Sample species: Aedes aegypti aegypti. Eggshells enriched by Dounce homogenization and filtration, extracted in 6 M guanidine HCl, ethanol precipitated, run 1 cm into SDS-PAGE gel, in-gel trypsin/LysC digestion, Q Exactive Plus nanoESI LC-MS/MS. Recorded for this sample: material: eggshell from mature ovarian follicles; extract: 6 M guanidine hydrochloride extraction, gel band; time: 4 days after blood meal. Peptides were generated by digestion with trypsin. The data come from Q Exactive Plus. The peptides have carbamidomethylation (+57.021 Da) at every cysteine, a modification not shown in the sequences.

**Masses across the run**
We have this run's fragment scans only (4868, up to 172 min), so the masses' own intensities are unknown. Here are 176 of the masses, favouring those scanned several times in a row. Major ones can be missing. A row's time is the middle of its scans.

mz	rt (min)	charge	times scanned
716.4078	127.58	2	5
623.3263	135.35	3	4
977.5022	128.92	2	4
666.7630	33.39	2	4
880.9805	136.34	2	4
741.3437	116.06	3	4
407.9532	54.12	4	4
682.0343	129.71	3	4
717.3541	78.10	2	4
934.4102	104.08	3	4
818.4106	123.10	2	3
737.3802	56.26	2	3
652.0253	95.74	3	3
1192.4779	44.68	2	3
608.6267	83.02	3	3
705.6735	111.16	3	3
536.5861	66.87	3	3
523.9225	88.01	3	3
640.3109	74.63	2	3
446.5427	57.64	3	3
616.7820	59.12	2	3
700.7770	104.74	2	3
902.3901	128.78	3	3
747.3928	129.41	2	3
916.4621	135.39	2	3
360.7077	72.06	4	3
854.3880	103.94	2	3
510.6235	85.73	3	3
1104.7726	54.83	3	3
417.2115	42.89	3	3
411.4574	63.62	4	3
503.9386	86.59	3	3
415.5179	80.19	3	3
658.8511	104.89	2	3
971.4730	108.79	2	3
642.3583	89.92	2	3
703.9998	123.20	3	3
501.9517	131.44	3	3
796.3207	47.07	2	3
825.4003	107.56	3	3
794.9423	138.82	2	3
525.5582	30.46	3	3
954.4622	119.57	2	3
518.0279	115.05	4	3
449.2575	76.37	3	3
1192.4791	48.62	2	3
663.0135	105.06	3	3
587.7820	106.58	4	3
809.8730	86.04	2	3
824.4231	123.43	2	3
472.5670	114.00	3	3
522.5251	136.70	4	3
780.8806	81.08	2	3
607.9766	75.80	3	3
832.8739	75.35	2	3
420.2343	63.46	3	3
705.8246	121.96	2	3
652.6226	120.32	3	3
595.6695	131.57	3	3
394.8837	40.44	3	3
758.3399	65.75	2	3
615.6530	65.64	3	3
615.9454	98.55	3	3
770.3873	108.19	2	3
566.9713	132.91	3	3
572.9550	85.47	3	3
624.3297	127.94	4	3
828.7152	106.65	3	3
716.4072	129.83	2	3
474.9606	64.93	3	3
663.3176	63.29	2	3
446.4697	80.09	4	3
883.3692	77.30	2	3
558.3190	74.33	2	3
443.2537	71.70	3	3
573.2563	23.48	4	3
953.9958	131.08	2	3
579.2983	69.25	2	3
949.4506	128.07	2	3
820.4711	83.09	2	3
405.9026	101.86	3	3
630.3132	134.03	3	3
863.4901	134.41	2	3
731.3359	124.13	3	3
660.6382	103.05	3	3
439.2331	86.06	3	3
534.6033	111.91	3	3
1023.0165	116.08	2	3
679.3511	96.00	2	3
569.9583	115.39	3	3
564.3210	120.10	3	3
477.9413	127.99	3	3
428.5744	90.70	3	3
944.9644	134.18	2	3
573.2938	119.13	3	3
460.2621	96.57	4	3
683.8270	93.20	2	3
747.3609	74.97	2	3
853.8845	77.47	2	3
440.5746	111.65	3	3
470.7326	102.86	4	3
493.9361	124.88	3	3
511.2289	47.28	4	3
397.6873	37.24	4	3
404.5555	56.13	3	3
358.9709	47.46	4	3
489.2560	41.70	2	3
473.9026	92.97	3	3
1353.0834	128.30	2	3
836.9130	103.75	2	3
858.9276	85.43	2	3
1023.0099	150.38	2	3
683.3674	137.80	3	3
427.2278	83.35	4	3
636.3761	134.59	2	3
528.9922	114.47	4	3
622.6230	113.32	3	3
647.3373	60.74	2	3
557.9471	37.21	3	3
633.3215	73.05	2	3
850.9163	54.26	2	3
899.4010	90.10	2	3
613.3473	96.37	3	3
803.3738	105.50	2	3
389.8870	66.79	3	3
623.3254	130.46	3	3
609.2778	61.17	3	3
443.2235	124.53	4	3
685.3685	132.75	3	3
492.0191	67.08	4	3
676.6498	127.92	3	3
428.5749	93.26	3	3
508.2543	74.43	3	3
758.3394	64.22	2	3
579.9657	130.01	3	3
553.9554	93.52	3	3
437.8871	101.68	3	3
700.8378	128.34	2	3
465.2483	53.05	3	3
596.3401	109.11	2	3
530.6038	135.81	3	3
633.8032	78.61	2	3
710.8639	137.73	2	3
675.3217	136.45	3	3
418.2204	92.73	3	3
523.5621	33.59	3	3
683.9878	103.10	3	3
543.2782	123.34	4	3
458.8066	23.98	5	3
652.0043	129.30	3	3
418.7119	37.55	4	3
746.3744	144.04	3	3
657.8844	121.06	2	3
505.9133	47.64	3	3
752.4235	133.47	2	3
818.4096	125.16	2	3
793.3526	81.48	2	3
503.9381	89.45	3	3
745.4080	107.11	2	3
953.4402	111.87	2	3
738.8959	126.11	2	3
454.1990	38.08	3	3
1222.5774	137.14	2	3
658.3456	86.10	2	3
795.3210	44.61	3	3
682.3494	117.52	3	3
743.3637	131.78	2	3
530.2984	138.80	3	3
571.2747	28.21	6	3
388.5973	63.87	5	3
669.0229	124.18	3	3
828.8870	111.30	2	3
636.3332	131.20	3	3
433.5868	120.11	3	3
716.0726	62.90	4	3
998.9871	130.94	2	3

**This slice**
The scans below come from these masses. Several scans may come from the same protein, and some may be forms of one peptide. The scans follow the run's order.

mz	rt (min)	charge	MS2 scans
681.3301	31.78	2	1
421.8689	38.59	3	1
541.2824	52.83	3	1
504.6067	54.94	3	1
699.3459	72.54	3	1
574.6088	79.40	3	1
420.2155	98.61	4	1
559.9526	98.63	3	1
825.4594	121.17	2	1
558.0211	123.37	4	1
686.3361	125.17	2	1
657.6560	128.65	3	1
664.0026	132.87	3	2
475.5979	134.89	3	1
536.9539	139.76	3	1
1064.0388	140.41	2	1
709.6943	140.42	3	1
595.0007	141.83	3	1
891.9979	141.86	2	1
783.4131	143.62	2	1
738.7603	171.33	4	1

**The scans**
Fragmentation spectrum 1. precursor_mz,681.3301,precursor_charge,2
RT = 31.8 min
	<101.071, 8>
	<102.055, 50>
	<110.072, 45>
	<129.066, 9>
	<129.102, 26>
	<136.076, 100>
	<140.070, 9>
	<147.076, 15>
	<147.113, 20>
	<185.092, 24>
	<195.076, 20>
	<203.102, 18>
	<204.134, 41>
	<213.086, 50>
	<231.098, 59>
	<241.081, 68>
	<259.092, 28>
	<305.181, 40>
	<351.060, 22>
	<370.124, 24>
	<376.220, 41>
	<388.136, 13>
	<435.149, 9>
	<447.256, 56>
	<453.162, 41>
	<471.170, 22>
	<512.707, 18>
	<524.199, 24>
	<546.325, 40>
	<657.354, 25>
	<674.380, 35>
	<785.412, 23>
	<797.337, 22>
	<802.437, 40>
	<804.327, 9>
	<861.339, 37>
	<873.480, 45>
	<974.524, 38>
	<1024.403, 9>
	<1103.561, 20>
Peak identities: immonium Q 101.071, a(1) 102.055, y(1)-H2O 129.102, y(1) 147.113, y(2) 204.134, a(2) 231.098, b(2)-H2O 241.081, b(2) 259.092, y(3) 305.181, b(3)-H2O 370.124, y(4) 376.220, b(3) 388.136, y(5) 447.256, b(4)-H2O 471.170, y(6) 546.325, y(7)-NH3 657.354, y(7) 674.380, y(8)-NH3 785.412, y(8) 802.437, y(9) 873.480, y(10) 974.524, y(11) 1103.561
Peptide: EEETAQQVAATGK (very high)
Source protein: Ribosomal protein L19 (5576744, Q1HR74)

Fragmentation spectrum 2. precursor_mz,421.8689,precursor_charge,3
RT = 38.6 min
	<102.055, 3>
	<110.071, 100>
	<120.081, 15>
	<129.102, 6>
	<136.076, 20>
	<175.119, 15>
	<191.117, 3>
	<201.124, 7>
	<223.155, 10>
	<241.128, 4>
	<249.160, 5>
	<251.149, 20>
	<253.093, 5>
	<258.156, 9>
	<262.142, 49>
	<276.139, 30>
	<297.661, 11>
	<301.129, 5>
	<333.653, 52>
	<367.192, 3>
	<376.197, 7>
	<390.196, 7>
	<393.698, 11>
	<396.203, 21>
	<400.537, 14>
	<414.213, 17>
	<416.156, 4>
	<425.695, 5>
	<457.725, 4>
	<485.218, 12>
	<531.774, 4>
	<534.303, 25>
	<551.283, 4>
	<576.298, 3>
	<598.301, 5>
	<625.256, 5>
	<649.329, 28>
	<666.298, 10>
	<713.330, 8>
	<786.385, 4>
Peak identities: immonium H 110.071, immonium Y 136.076, y(1) 175.119, a(2) 223.155, b(2) 251.149, internal-HD 253.093, y(2)-CH4SO 258.156, b(4)²⁺ 276.139, internal-YH 301.129, b(5)²⁺ 333.653, b(6)²⁺ 390.196, y(6)-CH4SO²⁺ 393.698, b(3)-H2O 396.203, parent-CH4SO³⁺ 400.537, b(3) 414.213, internal-YHD 416.156, y(6)²⁺ 425.695, y(3) 485.218, y(4)-CH4SO 534.303, y(4) 598.301, y(5)-CH4SO 649.329, b(5) 666.298, y(5) 713.330, y(6)-CH4SO 786.385
Peptide: HLYHDLYM(+15.99)R (very high)
Source protein: Ribosomal protein L19 (5576744, Q1HR74)

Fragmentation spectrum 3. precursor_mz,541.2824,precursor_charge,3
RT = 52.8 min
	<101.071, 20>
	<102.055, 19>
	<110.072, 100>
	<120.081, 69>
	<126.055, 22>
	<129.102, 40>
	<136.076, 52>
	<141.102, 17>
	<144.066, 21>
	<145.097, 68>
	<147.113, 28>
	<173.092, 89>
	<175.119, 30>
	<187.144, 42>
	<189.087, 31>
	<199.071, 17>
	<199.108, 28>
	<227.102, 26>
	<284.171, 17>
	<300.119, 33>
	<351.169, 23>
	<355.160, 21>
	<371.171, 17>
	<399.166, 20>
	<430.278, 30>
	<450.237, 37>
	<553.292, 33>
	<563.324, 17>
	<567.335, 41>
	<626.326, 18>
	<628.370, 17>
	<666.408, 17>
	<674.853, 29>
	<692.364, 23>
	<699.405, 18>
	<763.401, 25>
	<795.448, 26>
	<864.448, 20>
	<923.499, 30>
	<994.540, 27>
Peak identities: immonium Q 101.071, immonium E 102.055, immonium H 110.072, a(2) 145.097, b(2) 173.092, y(1) 175.119, internal-TP 199.108, internal-PE 227.102, y(5)²⁺ 284.171, internal-PEQ 355.160, y(4) 430.278, y(12)³⁺ 450.237, y(10)-NH3²⁺ 553.292, y(5) 567.335, y(11)²⁺ 626.326, y(6) 666.408, y(12)²⁺ 674.853, y(7) 795.448, y(8) 923.499, y(9) 994.540
Peptide: TATPEQAQEVHAALR (very high)
Source protein: Triosephosphate isomerase (AaeL_AAEL002542, A0A1S4F297)

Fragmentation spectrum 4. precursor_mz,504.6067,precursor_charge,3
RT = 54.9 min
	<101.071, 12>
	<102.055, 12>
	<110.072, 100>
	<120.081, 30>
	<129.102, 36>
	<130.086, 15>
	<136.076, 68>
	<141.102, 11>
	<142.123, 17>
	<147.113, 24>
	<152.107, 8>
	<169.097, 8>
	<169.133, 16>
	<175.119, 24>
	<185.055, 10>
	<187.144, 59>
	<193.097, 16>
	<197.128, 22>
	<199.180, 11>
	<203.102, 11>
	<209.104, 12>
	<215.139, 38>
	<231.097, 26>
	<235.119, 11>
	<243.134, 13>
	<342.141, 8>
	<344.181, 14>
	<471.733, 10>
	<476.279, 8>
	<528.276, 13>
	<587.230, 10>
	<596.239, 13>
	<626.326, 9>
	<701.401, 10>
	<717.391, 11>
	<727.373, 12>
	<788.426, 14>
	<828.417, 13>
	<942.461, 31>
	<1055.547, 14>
Peak identities: immonium E 102.055, immonium H 110.072, y(1)-H2O 129.102, y(1)-NH3 130.086, y(1) 147.113, a(2) 187.144, b(2)-H2O 197.128, internal-TT 203.102, b(2) 215.139, internal-TE 231.097, internal-EI 243.134, b(3) 344.181, y(8)²⁺ 471.733, y(9)²⁺ 528.276, y(5) 626.326, y(6) 727.373, y(7) 828.417, y(8) 942.461, y(9) 1055.547
Peptide: LTEIINTTHENVK (very high)
Source protein: Glycerol-3-phosphate dehydrogenase [NAD(+)] (5571293, A0A1S4EZ75)

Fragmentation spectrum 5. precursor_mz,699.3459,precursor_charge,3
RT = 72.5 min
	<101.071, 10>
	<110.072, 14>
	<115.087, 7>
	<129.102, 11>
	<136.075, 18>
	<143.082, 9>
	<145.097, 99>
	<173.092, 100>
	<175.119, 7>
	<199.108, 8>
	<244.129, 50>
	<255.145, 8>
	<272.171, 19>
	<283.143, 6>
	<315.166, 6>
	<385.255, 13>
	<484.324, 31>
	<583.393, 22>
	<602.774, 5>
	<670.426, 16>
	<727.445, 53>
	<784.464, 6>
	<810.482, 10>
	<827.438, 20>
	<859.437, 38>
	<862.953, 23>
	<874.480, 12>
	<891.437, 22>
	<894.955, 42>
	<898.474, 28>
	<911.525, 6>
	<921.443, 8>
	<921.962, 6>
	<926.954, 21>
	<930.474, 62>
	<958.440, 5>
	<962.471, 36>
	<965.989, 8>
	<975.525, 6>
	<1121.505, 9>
Peak identities: internal-AA-CO 115.087, immonium Y 136.075, internal-AA 143.082, a(2) 145.097, b(2) 173.092, y(1) 175.119, b(3) 244.129, y(2)-NH3 255.145, y(2) 272.171, b(4) 315.166, y(3) 385.255, y(4) 484.324, y(5) 583.393, b(12)-H2O²⁺ 602.774, y(6) 670.426, y(7) 727.445, y(8)-CH4SO 810.482, y(16)-CH4SO²⁺ 859.437, y(8) 874.480, y(16)²⁺ 891.437, y(17)-CH4SO²⁺ 894.955, y(9)-CH4SO 911.525, y(17)²⁺ 926.954, y(18)-CH4SO²⁺ 930.474, b(10) 958.440, y(18)²⁺ 962.471, y(9) 975.525, b(11) 1121.505
Peptide: TAAAGM(+15.99)RPEGYTM(+15.99)GSVVLPR (very high)
Source protein: Uncharacterized protein (110679647, A0A6I8U7M9)

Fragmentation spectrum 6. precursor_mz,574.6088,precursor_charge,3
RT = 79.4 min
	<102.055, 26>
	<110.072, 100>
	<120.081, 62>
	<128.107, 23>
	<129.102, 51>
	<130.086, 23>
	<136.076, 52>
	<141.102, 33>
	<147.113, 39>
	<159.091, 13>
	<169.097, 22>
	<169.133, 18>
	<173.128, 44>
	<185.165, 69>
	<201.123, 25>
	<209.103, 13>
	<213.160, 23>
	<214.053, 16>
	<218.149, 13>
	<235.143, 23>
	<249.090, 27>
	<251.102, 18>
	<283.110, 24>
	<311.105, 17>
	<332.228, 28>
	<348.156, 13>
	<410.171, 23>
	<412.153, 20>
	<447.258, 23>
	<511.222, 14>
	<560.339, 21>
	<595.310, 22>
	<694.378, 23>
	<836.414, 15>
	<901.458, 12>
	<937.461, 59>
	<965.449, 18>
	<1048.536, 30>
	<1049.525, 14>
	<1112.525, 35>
Peak identities: immonium E 102.055, immonium F 120.081, y(1)-H2O 129.102, y(1)-NH3 130.086, immonium Y 136.076, y(1) 147.113, a(2) 173.128, b(2) 201.123, y(3) 332.228, b(3) 348.156, internal-M(+15.99)YV 410.171, internal-TM(+15.99)Y 412.153, y(4) 447.258, b(4) 511.222, y(5) 560.339, y(7) 836.414, y(8)-CH4SO 901.458, y(8) 965.449, y(9) 1112.525
Peptide: VTM(+15.99)YVFEEM(+15.99)IDGKK (very high)
Source protein: Glycerol-3-phosphate dehydrogenase [NAD(+)] (5571293, A0A1S4EZ75)

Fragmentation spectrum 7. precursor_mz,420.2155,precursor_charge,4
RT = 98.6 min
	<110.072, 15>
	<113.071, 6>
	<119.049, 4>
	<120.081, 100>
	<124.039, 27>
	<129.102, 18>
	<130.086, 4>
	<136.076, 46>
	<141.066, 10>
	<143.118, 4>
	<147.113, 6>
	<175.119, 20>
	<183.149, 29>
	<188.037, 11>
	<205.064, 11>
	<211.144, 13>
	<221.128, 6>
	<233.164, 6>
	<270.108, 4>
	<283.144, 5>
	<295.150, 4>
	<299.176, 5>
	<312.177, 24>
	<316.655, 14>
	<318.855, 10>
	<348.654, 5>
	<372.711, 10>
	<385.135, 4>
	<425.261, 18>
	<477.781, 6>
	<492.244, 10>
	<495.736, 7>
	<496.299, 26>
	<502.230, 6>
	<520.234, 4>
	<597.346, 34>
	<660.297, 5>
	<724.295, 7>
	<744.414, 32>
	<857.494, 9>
Peak identities: immonium H 110.072, immonium F 120.081, b(2)-CH4SO 141.066, y(1) 175.119, internal-PL-CO 183.149, b(2) 205.064, internal-PL 211.144, b(3)-CH4SO 270.108, y(2)-NH3 295.150, y(5)²⁺ 299.176, y(2) 312.177, y(8)³⁺ 318.855, y(6)²⁺ 372.711, b(4)-CH4SO 385.135, y(3) 425.261, y(8)²⁺ 477.781, y(4) 496.299, y(5) 597.346, b(6)-CH4SO 660.297, b(6) 724.295, y(6) 744.414, y(7) 857.494
Peptide: GM(+15.99)EDKFPLFTAIHR (very high)
Source protein: Glycerol-3-phosphate dehydrogenase [NAD(+)] (5571293, A0A1S4EZ75)

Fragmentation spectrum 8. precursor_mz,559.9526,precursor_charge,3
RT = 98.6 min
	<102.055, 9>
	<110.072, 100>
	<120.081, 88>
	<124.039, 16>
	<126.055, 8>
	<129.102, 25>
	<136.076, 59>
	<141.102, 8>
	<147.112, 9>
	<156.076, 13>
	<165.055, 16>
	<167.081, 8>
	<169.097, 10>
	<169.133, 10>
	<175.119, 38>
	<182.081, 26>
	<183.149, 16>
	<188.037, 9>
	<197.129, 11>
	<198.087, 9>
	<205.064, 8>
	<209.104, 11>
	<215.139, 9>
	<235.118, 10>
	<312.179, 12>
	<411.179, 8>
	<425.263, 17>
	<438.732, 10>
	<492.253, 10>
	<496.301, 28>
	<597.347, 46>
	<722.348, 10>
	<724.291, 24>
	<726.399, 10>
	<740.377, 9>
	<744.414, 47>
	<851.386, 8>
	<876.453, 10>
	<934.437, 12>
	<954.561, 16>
Same neutral mass as scan 7, at another charge and at about the same time. Shared peaks include scan 7's b(2), b(6), y(1), y(2), y(3), y(4), y(5) and y(6).
Peak identities: immonium E 102.055, immonium H 110.072, immonium F 120.081, y(1) 175.119, b(2) 205.064, y(2) 312.179, b(7)²⁺ 411.179, y(3) 425.263, y(4) 496.301, y(5) 597.347, b(6) 724.291, y(6)-H2O 726.399, y(6) 744.414, b(8) 934.437, y(8) 954.561
Peptide: GM(+15.99)EDKFPLFTAIHR (very high)
Source protein: Glycerol-3-phosphate dehydrogenase [NAD(+)] (5571293, A0A1S4EZ75)

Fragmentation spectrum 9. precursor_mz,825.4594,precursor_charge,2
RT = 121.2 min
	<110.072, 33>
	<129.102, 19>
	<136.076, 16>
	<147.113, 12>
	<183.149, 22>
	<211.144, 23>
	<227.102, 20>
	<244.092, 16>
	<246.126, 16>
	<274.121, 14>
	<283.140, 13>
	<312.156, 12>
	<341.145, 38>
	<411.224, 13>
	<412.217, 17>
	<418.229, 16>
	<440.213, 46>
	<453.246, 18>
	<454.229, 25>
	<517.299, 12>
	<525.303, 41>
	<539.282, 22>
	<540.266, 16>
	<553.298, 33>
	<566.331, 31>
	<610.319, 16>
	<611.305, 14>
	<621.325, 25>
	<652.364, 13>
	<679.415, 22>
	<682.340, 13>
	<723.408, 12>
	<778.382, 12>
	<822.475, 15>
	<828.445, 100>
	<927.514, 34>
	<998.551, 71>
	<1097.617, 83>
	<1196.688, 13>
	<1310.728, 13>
Peak identities: y(1)-H2O 129.102, y(1) 147.113, a(2) 183.149, b(2) 211.144, internal-PE 227.102, internal-EN 244.092, internal-VPD 312.156, internal-PEN 341.145, internal-VPDV 411.224, y(4) 418.229, internal-PENV 440.213, b(4) 454.229, y(5) 517.299, a(5) 525.303, internal-PENVV 539.282, internal-PDVVE 540.266, b(5) 553.298, internal-PENVVA 610.319, internal-PDVVEA 611.305, b(6) 652.364, b(7) 723.408, b(8) 822.475, y(8) 828.445, y(9) 927.514, y(10) 998.551, y(11) 1097.617, y(12) 1196.688, y(13) 1310.728
Peptide: LPENVVAVPDVVEAAK (very high)
Source protein: Glycerol-3-phosphate dehydrogenase [NAD(+)] (5571293, A0A1S4EZ75)

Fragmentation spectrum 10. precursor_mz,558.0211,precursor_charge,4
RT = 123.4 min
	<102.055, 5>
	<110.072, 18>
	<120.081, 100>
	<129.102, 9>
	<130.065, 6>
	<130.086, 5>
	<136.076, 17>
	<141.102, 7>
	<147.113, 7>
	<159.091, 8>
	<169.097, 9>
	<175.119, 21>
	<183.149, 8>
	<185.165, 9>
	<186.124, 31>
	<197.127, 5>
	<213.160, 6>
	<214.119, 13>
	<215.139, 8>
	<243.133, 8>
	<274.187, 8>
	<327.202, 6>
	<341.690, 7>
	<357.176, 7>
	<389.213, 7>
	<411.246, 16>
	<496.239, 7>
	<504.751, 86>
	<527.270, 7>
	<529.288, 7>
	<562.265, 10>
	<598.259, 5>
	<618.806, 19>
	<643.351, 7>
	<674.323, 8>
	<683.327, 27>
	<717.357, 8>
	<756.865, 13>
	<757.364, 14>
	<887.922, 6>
Peak identities: immonium E 102.055, immonium H 110.072, immonium F 120.081, y(1) 175.119, internal-VI-CO 185.165, a(2) 186.124, internal-VI 213.160, b(2) 214.119, internal-IE-CO 215.139, internal-IE 243.133, y(2) 274.187, b(3) 327.202, y(5)²⁺ 341.690, internal-IEN 357.176, y(3) 411.246, y(8)-NH3²⁺ 496.239, y(8)²⁺ 504.751, y(9)²⁺ 562.265, internal-PNDRD 598.259, y(10)²⁺ 618.806, y(11)-H2O²⁺ 674.323, y(11)²⁺ 683.327, b(6) 717.357, y(12)²⁺ 756.865, y(12)²⁺ M+1 757.364
Peptide: NVIENFFEIDPNDRDHVR (very high)
Source protein: AAEL001179-PA (AaeL_AAEL001179, Q17LZ8)

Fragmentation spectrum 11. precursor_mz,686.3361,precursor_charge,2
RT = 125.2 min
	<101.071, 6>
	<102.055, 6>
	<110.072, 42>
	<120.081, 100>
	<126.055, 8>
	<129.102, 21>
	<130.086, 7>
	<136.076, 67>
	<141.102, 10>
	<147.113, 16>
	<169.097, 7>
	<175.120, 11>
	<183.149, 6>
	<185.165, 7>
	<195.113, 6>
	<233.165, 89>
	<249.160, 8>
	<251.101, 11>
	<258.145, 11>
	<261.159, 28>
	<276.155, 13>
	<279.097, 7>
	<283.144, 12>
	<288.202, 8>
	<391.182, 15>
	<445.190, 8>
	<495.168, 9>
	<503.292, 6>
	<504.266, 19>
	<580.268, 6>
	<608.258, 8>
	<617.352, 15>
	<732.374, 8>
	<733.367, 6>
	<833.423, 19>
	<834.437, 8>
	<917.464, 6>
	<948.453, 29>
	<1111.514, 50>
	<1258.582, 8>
Peak identities: immonium E 102.055, immonium F 120.081, y(1)-H2O 129.102, y(1)-NH3 130.086, immonium Y 136.076, y(1) 147.113, a(2) 233.165, internal-YD-CO 251.101, y(2)-H2O 258.145, b(2) 261.159, y(2) 276.155, internal-YD 279.097, y(3) 391.182, internal-DTDI 445.190, internal-YDTD 495.168, y(4) 504.266, y(5) 617.352, y(6) 732.374, y(7) 833.423, y(8) 948.453, y(9) 1111.514, y(10) 1258.582
Peptide: LFYDTDILDEK (very high)
Source protein: Eukaryotic translation initiation factor 5 (AaeL_AAEL000185, A0A1S4EV50)

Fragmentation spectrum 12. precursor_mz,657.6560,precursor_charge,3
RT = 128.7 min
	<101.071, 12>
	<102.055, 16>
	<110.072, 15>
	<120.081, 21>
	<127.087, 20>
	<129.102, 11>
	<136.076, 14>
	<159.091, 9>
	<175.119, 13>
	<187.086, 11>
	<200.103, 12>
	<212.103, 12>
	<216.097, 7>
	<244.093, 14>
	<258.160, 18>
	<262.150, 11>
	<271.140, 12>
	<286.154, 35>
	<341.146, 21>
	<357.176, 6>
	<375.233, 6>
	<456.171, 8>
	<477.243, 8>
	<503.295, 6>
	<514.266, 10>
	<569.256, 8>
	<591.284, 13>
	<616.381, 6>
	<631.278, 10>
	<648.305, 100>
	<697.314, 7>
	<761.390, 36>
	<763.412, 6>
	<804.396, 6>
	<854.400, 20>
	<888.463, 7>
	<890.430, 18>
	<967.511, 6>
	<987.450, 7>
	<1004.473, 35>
Peak identities: immonium E 102.055, immonium W 159.091, y(1) 175.119, internal-PN 212.103, internal-NT 216.097, internal-NE 244.093, a(2) 258.160, y(2) 262.150, b(2) 286.154, internal-PNE 341.146, internal-NEI 357.176, internal-DPNE 456.171, y(4) 477.243, b(4) 514.266, y(5) 591.284, y(6)-NH3 631.278, y(6) 648.305, internal-PNEINE 697.314, y(7) 761.390, b(7) 854.400, y(8) 890.430, y(9)-NH3 987.450, y(9) 1004.473
Peptide: VWLDPNEINEIGNTNSR (very high)
Source protein: Ribosomal protein L19 (5576744, Q1HR74)

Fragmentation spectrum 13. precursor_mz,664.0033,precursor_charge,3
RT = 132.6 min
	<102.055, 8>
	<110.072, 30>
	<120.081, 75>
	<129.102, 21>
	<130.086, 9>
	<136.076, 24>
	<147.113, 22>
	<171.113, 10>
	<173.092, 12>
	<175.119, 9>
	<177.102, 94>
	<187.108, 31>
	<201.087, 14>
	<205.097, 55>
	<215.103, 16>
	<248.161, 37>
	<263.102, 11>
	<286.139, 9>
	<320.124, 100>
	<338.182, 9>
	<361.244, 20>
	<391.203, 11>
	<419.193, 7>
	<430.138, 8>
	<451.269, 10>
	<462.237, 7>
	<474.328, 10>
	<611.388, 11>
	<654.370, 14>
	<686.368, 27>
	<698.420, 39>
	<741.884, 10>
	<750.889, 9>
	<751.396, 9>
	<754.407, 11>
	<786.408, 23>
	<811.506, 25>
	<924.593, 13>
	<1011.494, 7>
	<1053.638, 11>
Peak identities: immonium E 102.055, immonium H 110.072, immonium F 120.081, y(1)-H2O 129.102, y(1)-NH3 130.086, y(1) 147.113, internal-VA 171.113, internal-AE-CO 173.092, a(2) 177.102, internal-DV-CO 187.108, internal-AE 201.087, b(2) 205.097, internal-DV 215.103, y(2) 248.161, internal-FD 263.102, internal-DVA 286.139, b(3) 320.124, internal-ISH 338.182, y(3) 361.244, b(4) 419.193, internal-LISH 451.269, y(4) 474.328, y(5) 611.388, y(13)-CH4SO²⁺ 654.370, y(13)²⁺ 686.368, y(6) 698.420, y(14)-H2O²⁺ 741.884, y(14)²⁺ 750.889, y(14)²⁺ M+1 751.396, y(15)-CH4SO²⁺ 754.407, y(15)²⁺ 786.408, y(7) 811.506, y(8) 924.593, y(9) 1053.638
Peptide: GFDVAEGGGM(+15.99)ELISHIITK (very high)
Source protein: Glycerol-3-phosphate dehydrogenase [NAD(+)] (5571293, A0A1S4EZ75)

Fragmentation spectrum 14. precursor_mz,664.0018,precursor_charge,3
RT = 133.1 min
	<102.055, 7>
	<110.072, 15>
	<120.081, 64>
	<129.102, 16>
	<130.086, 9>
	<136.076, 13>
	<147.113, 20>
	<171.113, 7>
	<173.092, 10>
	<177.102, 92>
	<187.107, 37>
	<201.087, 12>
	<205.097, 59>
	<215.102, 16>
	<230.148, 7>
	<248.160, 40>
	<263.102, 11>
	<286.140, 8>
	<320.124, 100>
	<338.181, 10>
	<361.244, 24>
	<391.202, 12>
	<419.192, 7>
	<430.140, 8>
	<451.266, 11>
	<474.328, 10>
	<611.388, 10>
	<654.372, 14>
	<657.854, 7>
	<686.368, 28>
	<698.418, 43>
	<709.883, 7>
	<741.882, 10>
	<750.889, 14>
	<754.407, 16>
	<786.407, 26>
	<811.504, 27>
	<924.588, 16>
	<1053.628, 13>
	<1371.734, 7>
Same precursor as scan 13. The peaks in common include scan 13's y(5), y(6), y(7), y(8), y(9), y(13)²⁺, y(14)²⁺ and y(15)²⁺.
Peak identities: immonium E 102.055, immonium H 110.072, immonium F 120.081, y(1)-H2O 129.102, y(1)-NH3 130.086, y(1) 147.113, internal-VA 171.113, internal-AE-CO 173.092, a(2) 177.102, internal-DV-CO 187.107, internal-AE 201.087, b(2) 205.097, internal-DV 215.102, y(2)-H2O 230.148, y(2) 248.160, internal-FD 263.102, internal-DVA 286.140, b(3) 320.124, internal-ISH 338.181, y(3) 361.244, b(4) 419.192, internal-LISH 451.266, y(4) 474.328, y(5) 611.388, y(13)-CH4SO²⁺ 654.372, y(12)²⁺ 657.854, y(13)²⁺ 686.368, y(6) 698.418, y(14)-H2O²⁺ 741.882, y(14)²⁺ 750.889, y(15)-CH4SO²⁺ 754.407, y(15)²⁺ 786.407, y(7) 811.504, y(8) 924.588, y(9) 1053.628, y(13) 1371.734
Peptide: GFDVAEGGGM(+15.99)ELISHIITK (very high)
Source protein: Glycerol-3-phosphate dehydrogenase [NAD(+)] (5571293, A0A1S4EZ75)

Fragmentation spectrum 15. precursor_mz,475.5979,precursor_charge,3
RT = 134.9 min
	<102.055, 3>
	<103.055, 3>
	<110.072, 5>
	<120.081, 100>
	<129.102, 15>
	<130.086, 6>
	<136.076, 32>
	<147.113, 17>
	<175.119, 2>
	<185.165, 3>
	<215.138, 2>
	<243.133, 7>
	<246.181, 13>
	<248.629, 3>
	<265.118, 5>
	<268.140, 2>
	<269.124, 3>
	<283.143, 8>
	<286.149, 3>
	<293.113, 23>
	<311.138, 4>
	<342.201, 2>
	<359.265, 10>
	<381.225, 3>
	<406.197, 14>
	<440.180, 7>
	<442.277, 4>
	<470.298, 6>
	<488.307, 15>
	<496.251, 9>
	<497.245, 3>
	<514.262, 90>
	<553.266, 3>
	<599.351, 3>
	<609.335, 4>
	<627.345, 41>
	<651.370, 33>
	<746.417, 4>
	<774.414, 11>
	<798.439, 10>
Peak identities: a(1) 102.055, immonium F 120.081, y(1)-H2O 129.102, y(1)-NH3 130.086, immonium Y 136.076, y(1) 147.113, internal-EL-CO 215.138, internal-EL 243.133, y(2) 246.181, b(4)-H2O²⁺ 248.629, internal-YE-CO 265.118, b(2)-H2O 268.140, b(2)-NH3 269.124, internal-FY-CO 283.143, b(2) 286.149, internal-YE 293.113, internal-FY 311.138, internal-LDI 342.201, y(3) 359.265, b(3)-H2O 381.225, internal-YEL 406.197, internal-FYE 440.180, y(4)-H2O 470.298, y(4) 488.307, b(4)-H2O 496.251, b(4) 514.262, internal-IFYE 553.266, a(5) 599.351, b(5)-H2O 609.335, b(5) 627.345, y(5) 651.370, a(6) 746.417, b(6) 774.414, y(6) 798.439
Peptide: ERLDIFYELVK (very high)
Source protein: Eukaryotic translation initiation factor 5 (AaeL_AAEL000185, A0A1S4EV50)

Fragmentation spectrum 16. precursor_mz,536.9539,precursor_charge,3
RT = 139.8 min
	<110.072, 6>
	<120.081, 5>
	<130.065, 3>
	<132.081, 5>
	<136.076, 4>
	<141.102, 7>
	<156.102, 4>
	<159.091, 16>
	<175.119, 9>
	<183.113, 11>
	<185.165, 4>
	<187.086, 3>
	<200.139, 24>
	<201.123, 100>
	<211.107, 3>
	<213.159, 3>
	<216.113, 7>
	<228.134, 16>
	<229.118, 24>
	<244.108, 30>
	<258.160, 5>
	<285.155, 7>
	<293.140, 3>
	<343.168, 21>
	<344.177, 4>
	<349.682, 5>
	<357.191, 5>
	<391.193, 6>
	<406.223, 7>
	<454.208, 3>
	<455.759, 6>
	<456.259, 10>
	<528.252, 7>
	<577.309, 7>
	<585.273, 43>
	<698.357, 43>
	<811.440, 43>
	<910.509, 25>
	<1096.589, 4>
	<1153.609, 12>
Peak identities: immonium H 110.072, immonium W 159.091, y(1) 175.119, internal-VI-CO 185.165, internal-LN-CO 200.139, a(2) 201.123, b(2)-H2O 211.107, internal-VI 213.159, internal-GW-CO 216.113, internal-LN 228.134, b(2) 229.118, internal-GW 244.108, internal-NIG 285.155, y(5)²⁺ 293.140, y(6)²⁺ 349.682, internal-IGW 357.191, y(3) 391.193, y(7)²⁺ 406.223, y(8)²⁺ 455.759, internal-IGWV 456.259, y(4) 528.252, y(10)²⁺ 577.309, y(5) 585.273, y(6) 698.357, y(7) 811.440, y(8) 910.509, y(9) 1096.589, y(10) 1153.609
Peptide: DLNIGWVILGHSER (very high)
Source protein: Triosephosphate isomerase (AaeL_AAEL002542, A0A1S4F297)

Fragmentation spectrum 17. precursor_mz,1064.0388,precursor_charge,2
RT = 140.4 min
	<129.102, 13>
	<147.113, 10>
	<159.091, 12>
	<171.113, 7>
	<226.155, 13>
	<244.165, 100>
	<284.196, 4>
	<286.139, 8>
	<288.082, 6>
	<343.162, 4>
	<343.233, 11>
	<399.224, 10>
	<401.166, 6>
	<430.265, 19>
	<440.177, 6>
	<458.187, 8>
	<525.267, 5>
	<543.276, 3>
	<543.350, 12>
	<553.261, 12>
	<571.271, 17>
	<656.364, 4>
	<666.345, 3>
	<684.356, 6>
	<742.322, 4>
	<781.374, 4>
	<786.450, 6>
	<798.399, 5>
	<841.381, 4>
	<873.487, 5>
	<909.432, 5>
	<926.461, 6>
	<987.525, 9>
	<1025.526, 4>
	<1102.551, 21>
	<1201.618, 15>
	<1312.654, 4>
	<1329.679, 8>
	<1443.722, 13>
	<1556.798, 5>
Peak identities: y(1)-H2O 129.102, y(1) 147.113, immonium W 159.091, b(2) 171.113, y(2)-H2O 226.155, y(2) 244.165, b(3) 284.196, internal-GLD 286.139, internal-DGD 288.082, internal-DLN 343.162, y(3) 343.233, b(4) 399.224, internal-LDGD 401.166, y(4) 430.265, a(6) 543.276, y(5) 543.350, b(6)-H2O 553.261, b(6) 571.271, a(7) 656.364, b(7)-H2O 666.345, b(7) 684.356, b(8)-NH3 781.374, y(7) 786.450, b(8) 798.399, y(8) 873.487, b(9)-NH3 909.432, b(9) 926.461, y(9) 987.525, b(10) 1025.526, y(10) 1102.551, y(11) 1201.618, y(12)-NH3 1312.654, y(12) 1329.679, y(13) 1443.722, y(14) 1556.798
Peptide: LGLDGDLNQVDNSGWLSVPK (very high)
Source protein: Uncharacterized protein (110679647, A0A6I8U7M9)

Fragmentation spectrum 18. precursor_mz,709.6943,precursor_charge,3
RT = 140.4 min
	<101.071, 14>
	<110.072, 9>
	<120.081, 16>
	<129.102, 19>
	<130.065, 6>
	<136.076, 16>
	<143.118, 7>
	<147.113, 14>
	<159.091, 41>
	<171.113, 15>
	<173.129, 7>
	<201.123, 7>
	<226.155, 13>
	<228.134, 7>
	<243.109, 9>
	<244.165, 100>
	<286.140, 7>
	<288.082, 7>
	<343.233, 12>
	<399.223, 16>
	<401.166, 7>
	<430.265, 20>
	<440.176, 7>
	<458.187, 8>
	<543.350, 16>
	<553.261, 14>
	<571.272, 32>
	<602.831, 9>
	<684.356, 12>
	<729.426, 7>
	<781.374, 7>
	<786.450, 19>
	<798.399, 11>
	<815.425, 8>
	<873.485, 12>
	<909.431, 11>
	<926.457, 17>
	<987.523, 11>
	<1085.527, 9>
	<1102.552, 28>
The same neutral mass as scan 17, at another charge and at about the same time. Recurring here: that scan's y(2), y(3), y(4), y(5), y(7), y(8), y(9) and y(10).
Peak identities: immonium Q 101.071, y(1)-H2O 129.102, a(2) 143.118, y(1) 147.113, immonium W 159.091, b(2) 171.113, internal-LS-CO 173.129, internal-LS 201.123, y(2)-H2O 226.155, internal-LN 228.134, internal-NQ 243.109, y(2) 244.165, internal-GLD 286.140, internal-DGD 288.082, y(3) 343.233, b(4) 399.223, internal-LDGD 401.166, y(4) 430.265, y(5) 543.350, b(6)-H2O 553.261, b(6) 571.272, b(7) 684.356, y(6) 729.426, b(8)-NH3 781.374, y(7) 786.450, b(8) 798.399, y(8) 873.485, b(9)-NH3 909.431, b(9) 926.457, y(9) 987.523, y(10)-NH3 1085.527, y(10) 1102.552
Peptide: LGLDGDLNQVDNSGWLSVPK (very high)
Source protein: Uncharacterized protein (110679647, A0A6I8U7M9)

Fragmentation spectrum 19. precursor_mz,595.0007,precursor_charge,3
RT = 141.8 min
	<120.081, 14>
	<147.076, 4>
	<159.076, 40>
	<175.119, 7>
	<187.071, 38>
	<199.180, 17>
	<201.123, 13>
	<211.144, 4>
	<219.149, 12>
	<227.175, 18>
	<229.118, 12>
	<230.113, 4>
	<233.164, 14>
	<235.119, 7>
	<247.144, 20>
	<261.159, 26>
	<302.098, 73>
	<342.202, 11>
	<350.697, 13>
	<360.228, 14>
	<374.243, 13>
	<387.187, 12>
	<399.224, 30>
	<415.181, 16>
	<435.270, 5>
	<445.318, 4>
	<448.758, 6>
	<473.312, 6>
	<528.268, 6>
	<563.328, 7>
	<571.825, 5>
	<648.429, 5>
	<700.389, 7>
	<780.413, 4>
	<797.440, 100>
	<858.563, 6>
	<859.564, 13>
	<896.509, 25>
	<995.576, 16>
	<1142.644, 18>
Peak identities: immonium F 120.081, a(2) 159.076, y(1) 175.119, b(2) 187.071, internal-IL-CO 199.180, internal-DI-CO 201.123, internal-FV-CO 219.149, internal-IL 227.175, internal-DI 229.118, internal-IF-CO 233.164, internal-PH 235.119, internal-FV 247.144, internal-IF 261.159, b(3) 302.098, internal-DIL 342.202, y(5)²⁺ 350.697, internal-IFV 360.228, internal-LIF 374.243, a(4) 387.187, y(6)²⁺ 399.224, b(4) 415.181, y(3) 435.270, y(7)²⁺ 448.758, internal-LIFV 473.312, b(5) 528.268, y(4) 563.328, y(9)²⁺ 571.825, y(5) 700.389, y(6)-NH3 780.413, y(6) 797.440, y(7) 896.509, y(8) 995.576, y(9) 1142.644
Peptide: DADILIFVVPHQFIR (very high)
Source protein: Glycerol-3-phosphate dehydrogenase [NAD(+)] (5571293, A0A1S4EZ75)

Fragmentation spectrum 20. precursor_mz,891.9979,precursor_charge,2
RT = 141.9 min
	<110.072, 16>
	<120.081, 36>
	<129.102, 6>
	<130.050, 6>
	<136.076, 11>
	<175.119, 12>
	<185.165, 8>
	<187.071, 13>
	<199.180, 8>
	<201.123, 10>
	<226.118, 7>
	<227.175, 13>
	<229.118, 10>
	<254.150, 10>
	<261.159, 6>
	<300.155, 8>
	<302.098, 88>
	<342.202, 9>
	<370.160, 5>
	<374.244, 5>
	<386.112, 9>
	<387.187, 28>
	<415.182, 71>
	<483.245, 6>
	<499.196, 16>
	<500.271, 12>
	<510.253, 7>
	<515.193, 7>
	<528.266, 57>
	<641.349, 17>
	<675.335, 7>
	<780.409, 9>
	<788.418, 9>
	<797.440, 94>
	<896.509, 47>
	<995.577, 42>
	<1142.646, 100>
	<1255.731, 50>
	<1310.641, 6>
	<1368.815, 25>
The same neutral mass as scan 19, in a different charge state and at about the same time. Recurring here: scan 19's b(3), b(4), b(5), y(1), y(6), y(7), y(8) and y(9).
Peak identities: immonium H 110.072, immonium F 120.081, y(1) 175.119, b(2) 187.071, internal-IL-CO 199.180, internal-DI-CO 201.123, internal-IL 227.175, internal-DI 229.118, internal-IF 261.159, internal-ADI 300.155, b(3) 302.098, internal-DIL 342.202, internal-LIF 374.244, a(4) 387.187, b(4) 415.182, a(5) 500.271, b(5)-H2O 510.253, b(5) 528.266, b(6) 641.349, y(6)-NH3 780.409, b(7) 788.418, y(6) 797.440, y(7) 896.509, y(8) 995.577, y(9) 1142.646, y(10) 1255.731, y(11) 1368.815
Peptide: DADILIFVVPHQFIR (very high)
Source protein: Glycerol-3-phosphate dehydrogenase [NAD(+)] (5571293, A0A1S4EZ75)

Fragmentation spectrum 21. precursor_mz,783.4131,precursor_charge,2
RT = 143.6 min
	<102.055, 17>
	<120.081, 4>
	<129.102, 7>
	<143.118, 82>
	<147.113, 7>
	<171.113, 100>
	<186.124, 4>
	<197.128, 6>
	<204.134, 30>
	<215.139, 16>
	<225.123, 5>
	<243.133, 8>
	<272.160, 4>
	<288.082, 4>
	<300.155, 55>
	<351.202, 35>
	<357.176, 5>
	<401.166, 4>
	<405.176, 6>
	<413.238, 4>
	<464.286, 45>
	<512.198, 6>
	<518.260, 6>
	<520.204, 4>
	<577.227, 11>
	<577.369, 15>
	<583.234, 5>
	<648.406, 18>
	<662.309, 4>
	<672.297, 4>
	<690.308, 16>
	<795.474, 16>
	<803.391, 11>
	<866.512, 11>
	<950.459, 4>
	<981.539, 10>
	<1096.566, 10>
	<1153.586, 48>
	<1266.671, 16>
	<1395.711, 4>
Peak identities: immonium E 102.055, immonium F 120.081, y(1)-H2O 129.102, a(2) 143.118, y(1) 147.113, b(2) 171.113, y(2)-H2O 186.124, y(2) 204.134, internal-LE-CO 215.139, internal-LE-H2O 225.123, internal-LE 243.133, a(3) 272.160, internal-GDD 288.082, b(3) 300.155, y(3) 351.202, internal-LGDD 401.166, internal-DAFA 405.176, b(4) 413.238, y(4) 464.286, y(5) 577.369, y(6) 648.406, y(7) 795.474, y(8) 866.512, y(9) 981.539, y(10) 1096.566, y(11) 1153.586, y(12) 1266.671, y(13) 1395.711
Peptide: GLELGDDAFAILFGK (very high)
Source protein: Uncharacterized protein (110679647, A0A6I8U7M9)

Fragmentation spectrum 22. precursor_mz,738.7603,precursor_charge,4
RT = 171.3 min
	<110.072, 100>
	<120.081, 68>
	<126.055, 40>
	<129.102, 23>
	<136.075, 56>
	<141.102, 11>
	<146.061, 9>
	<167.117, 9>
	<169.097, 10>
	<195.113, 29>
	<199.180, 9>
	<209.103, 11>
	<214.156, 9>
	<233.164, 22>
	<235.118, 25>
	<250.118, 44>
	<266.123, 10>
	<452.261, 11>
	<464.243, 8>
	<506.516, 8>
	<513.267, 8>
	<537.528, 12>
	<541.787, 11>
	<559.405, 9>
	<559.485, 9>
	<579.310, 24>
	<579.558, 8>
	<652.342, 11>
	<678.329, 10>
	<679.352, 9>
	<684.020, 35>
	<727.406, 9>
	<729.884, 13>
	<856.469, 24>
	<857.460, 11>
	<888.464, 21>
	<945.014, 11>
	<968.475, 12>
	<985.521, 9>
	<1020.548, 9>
Peak identities: none made
Peptide: unidentified

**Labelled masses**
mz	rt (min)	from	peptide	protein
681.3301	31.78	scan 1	EEETAQQVAATGK	Ribosomal protein L19 (Q1HR74)
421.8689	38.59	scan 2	HLYHDLYM(+15.99)R	Ribosomal protein L19 (Q1HR74)
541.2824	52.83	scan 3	TATPEQAQEVHAALR	Triosephosphate isomerase (A0A1S4F297)
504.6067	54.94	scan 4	LTEIINTTHENVK	Glycerol-3-phosphate dehydrogenase [NAD(+)] (A0A1S4EZ75)
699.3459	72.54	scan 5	TAAAGM(+15.99)RPEGYTM(+15.99)GSVVLPR	Uncharacterized protein (A0A6I8U7M9)
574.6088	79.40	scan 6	VTM(+15.99)YVFEEM(+15.99)IDGKK	Glycerol-3-phosphate dehydrogenase [NAD(+)] (A0A1S4EZ75)
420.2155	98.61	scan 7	GM(+15.99)EDKFPLFTAIHR	Glycerol-3-phosphate dehydrogenase [NAD(+)] (A0A1S4EZ75)
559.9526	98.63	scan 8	GM(+15.99)EDKFPLFTAIHR	Glycerol-3-phosphate dehydrogenase [NAD(+)] (A0A1S4EZ75)
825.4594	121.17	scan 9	LPENVVAVPDVVEAAK	Glycerol-3-phosphate dehydrogenase [NAD(+)] (A0A1S4EZ75)
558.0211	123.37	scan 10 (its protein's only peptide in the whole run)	NVIENFFEIDPNDRDHVR	AAEL001179-PA (Q17LZ8) (rests on one peptide)
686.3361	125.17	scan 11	LFYDTDILDEK	Eukaryotic translation initiation factor 5 (A0A1S4EV50)
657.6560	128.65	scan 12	VWLDPNEINEIGNTNSR	Ribosomal protein L19 (Q1HR74)
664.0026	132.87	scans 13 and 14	GFDVAEGGGM(+15.99)ELISHIITK	Glycerol-3-phosphate dehydrogenase [NAD(+)] (A0A1S4EZ75)
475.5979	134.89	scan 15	ERLDIFYELVK	Eukaryotic translation initiation factor 5 (A0A1S4EV50)
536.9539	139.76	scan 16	DLNIGWVILGHSER	Triosephosphate isomerase (A0A1S4F297)
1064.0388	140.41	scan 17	LGLDGDLNQVDNSGWLSVPK	Uncharacterized protein (A0A6I8U7M9)
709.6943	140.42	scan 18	LGLDGDLNQVDNSGWLSVPK	Uncharacterized protein (A0A6I8U7M9)
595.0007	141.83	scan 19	DADILIFVVPHQFIR	Glycerol-3-phosphate dehydrogenase [NAD(+)] (A0A1S4EZ75)
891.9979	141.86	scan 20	DADILIFVVPHQFIR	Glycerol-3-phosphate dehydrogenase [NAD(+)] (A0A1S4EZ75)
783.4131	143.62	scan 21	GLELGDDAFAILFGK	Uncharacterized protein (A0A6I8U7M9)
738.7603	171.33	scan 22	not assigned	-

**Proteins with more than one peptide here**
- Scans 1, 2 and 12: 3 peptides of Ribosomal protein L19 (5576744, Q1HR74). These scans cover residues 22-38, 118-126 and 191-203 of its 204 residues.
- Scans 3 and 16: 2 peptides of Triosephosphate isomerase (AaeL_AAEL002542, A0A1S4F297). These scans cover residues 84-97 and 174-188 of its 247 residues.
- Scans 4, 6, 7, 8, 9, 13, 14, 19 and 20: 6 peptides of Glycerol-3-phosphate dehydrogenase [NAD(+)] (5571293, A0A1S4EZ75). These scans cover residues 37-63, 70-100, 122-140 and 315-328 of its 372 residues.
- Scans 5, 17, 18 and 21: 3 peptides of Uncharacterized protein (110679647, A0A6I8U7M9). These scans cover residues 281-295, 1146-1165 and 1172-1191 of its 1224 residues.
- Scans 11 and 15: 2 peptides of Eukaryotic translation initiation factor 5 (AaeL_AAEL000185, A0A1S4EV50). These scans cover residues 246-256 and 349-359 of its 451 residues.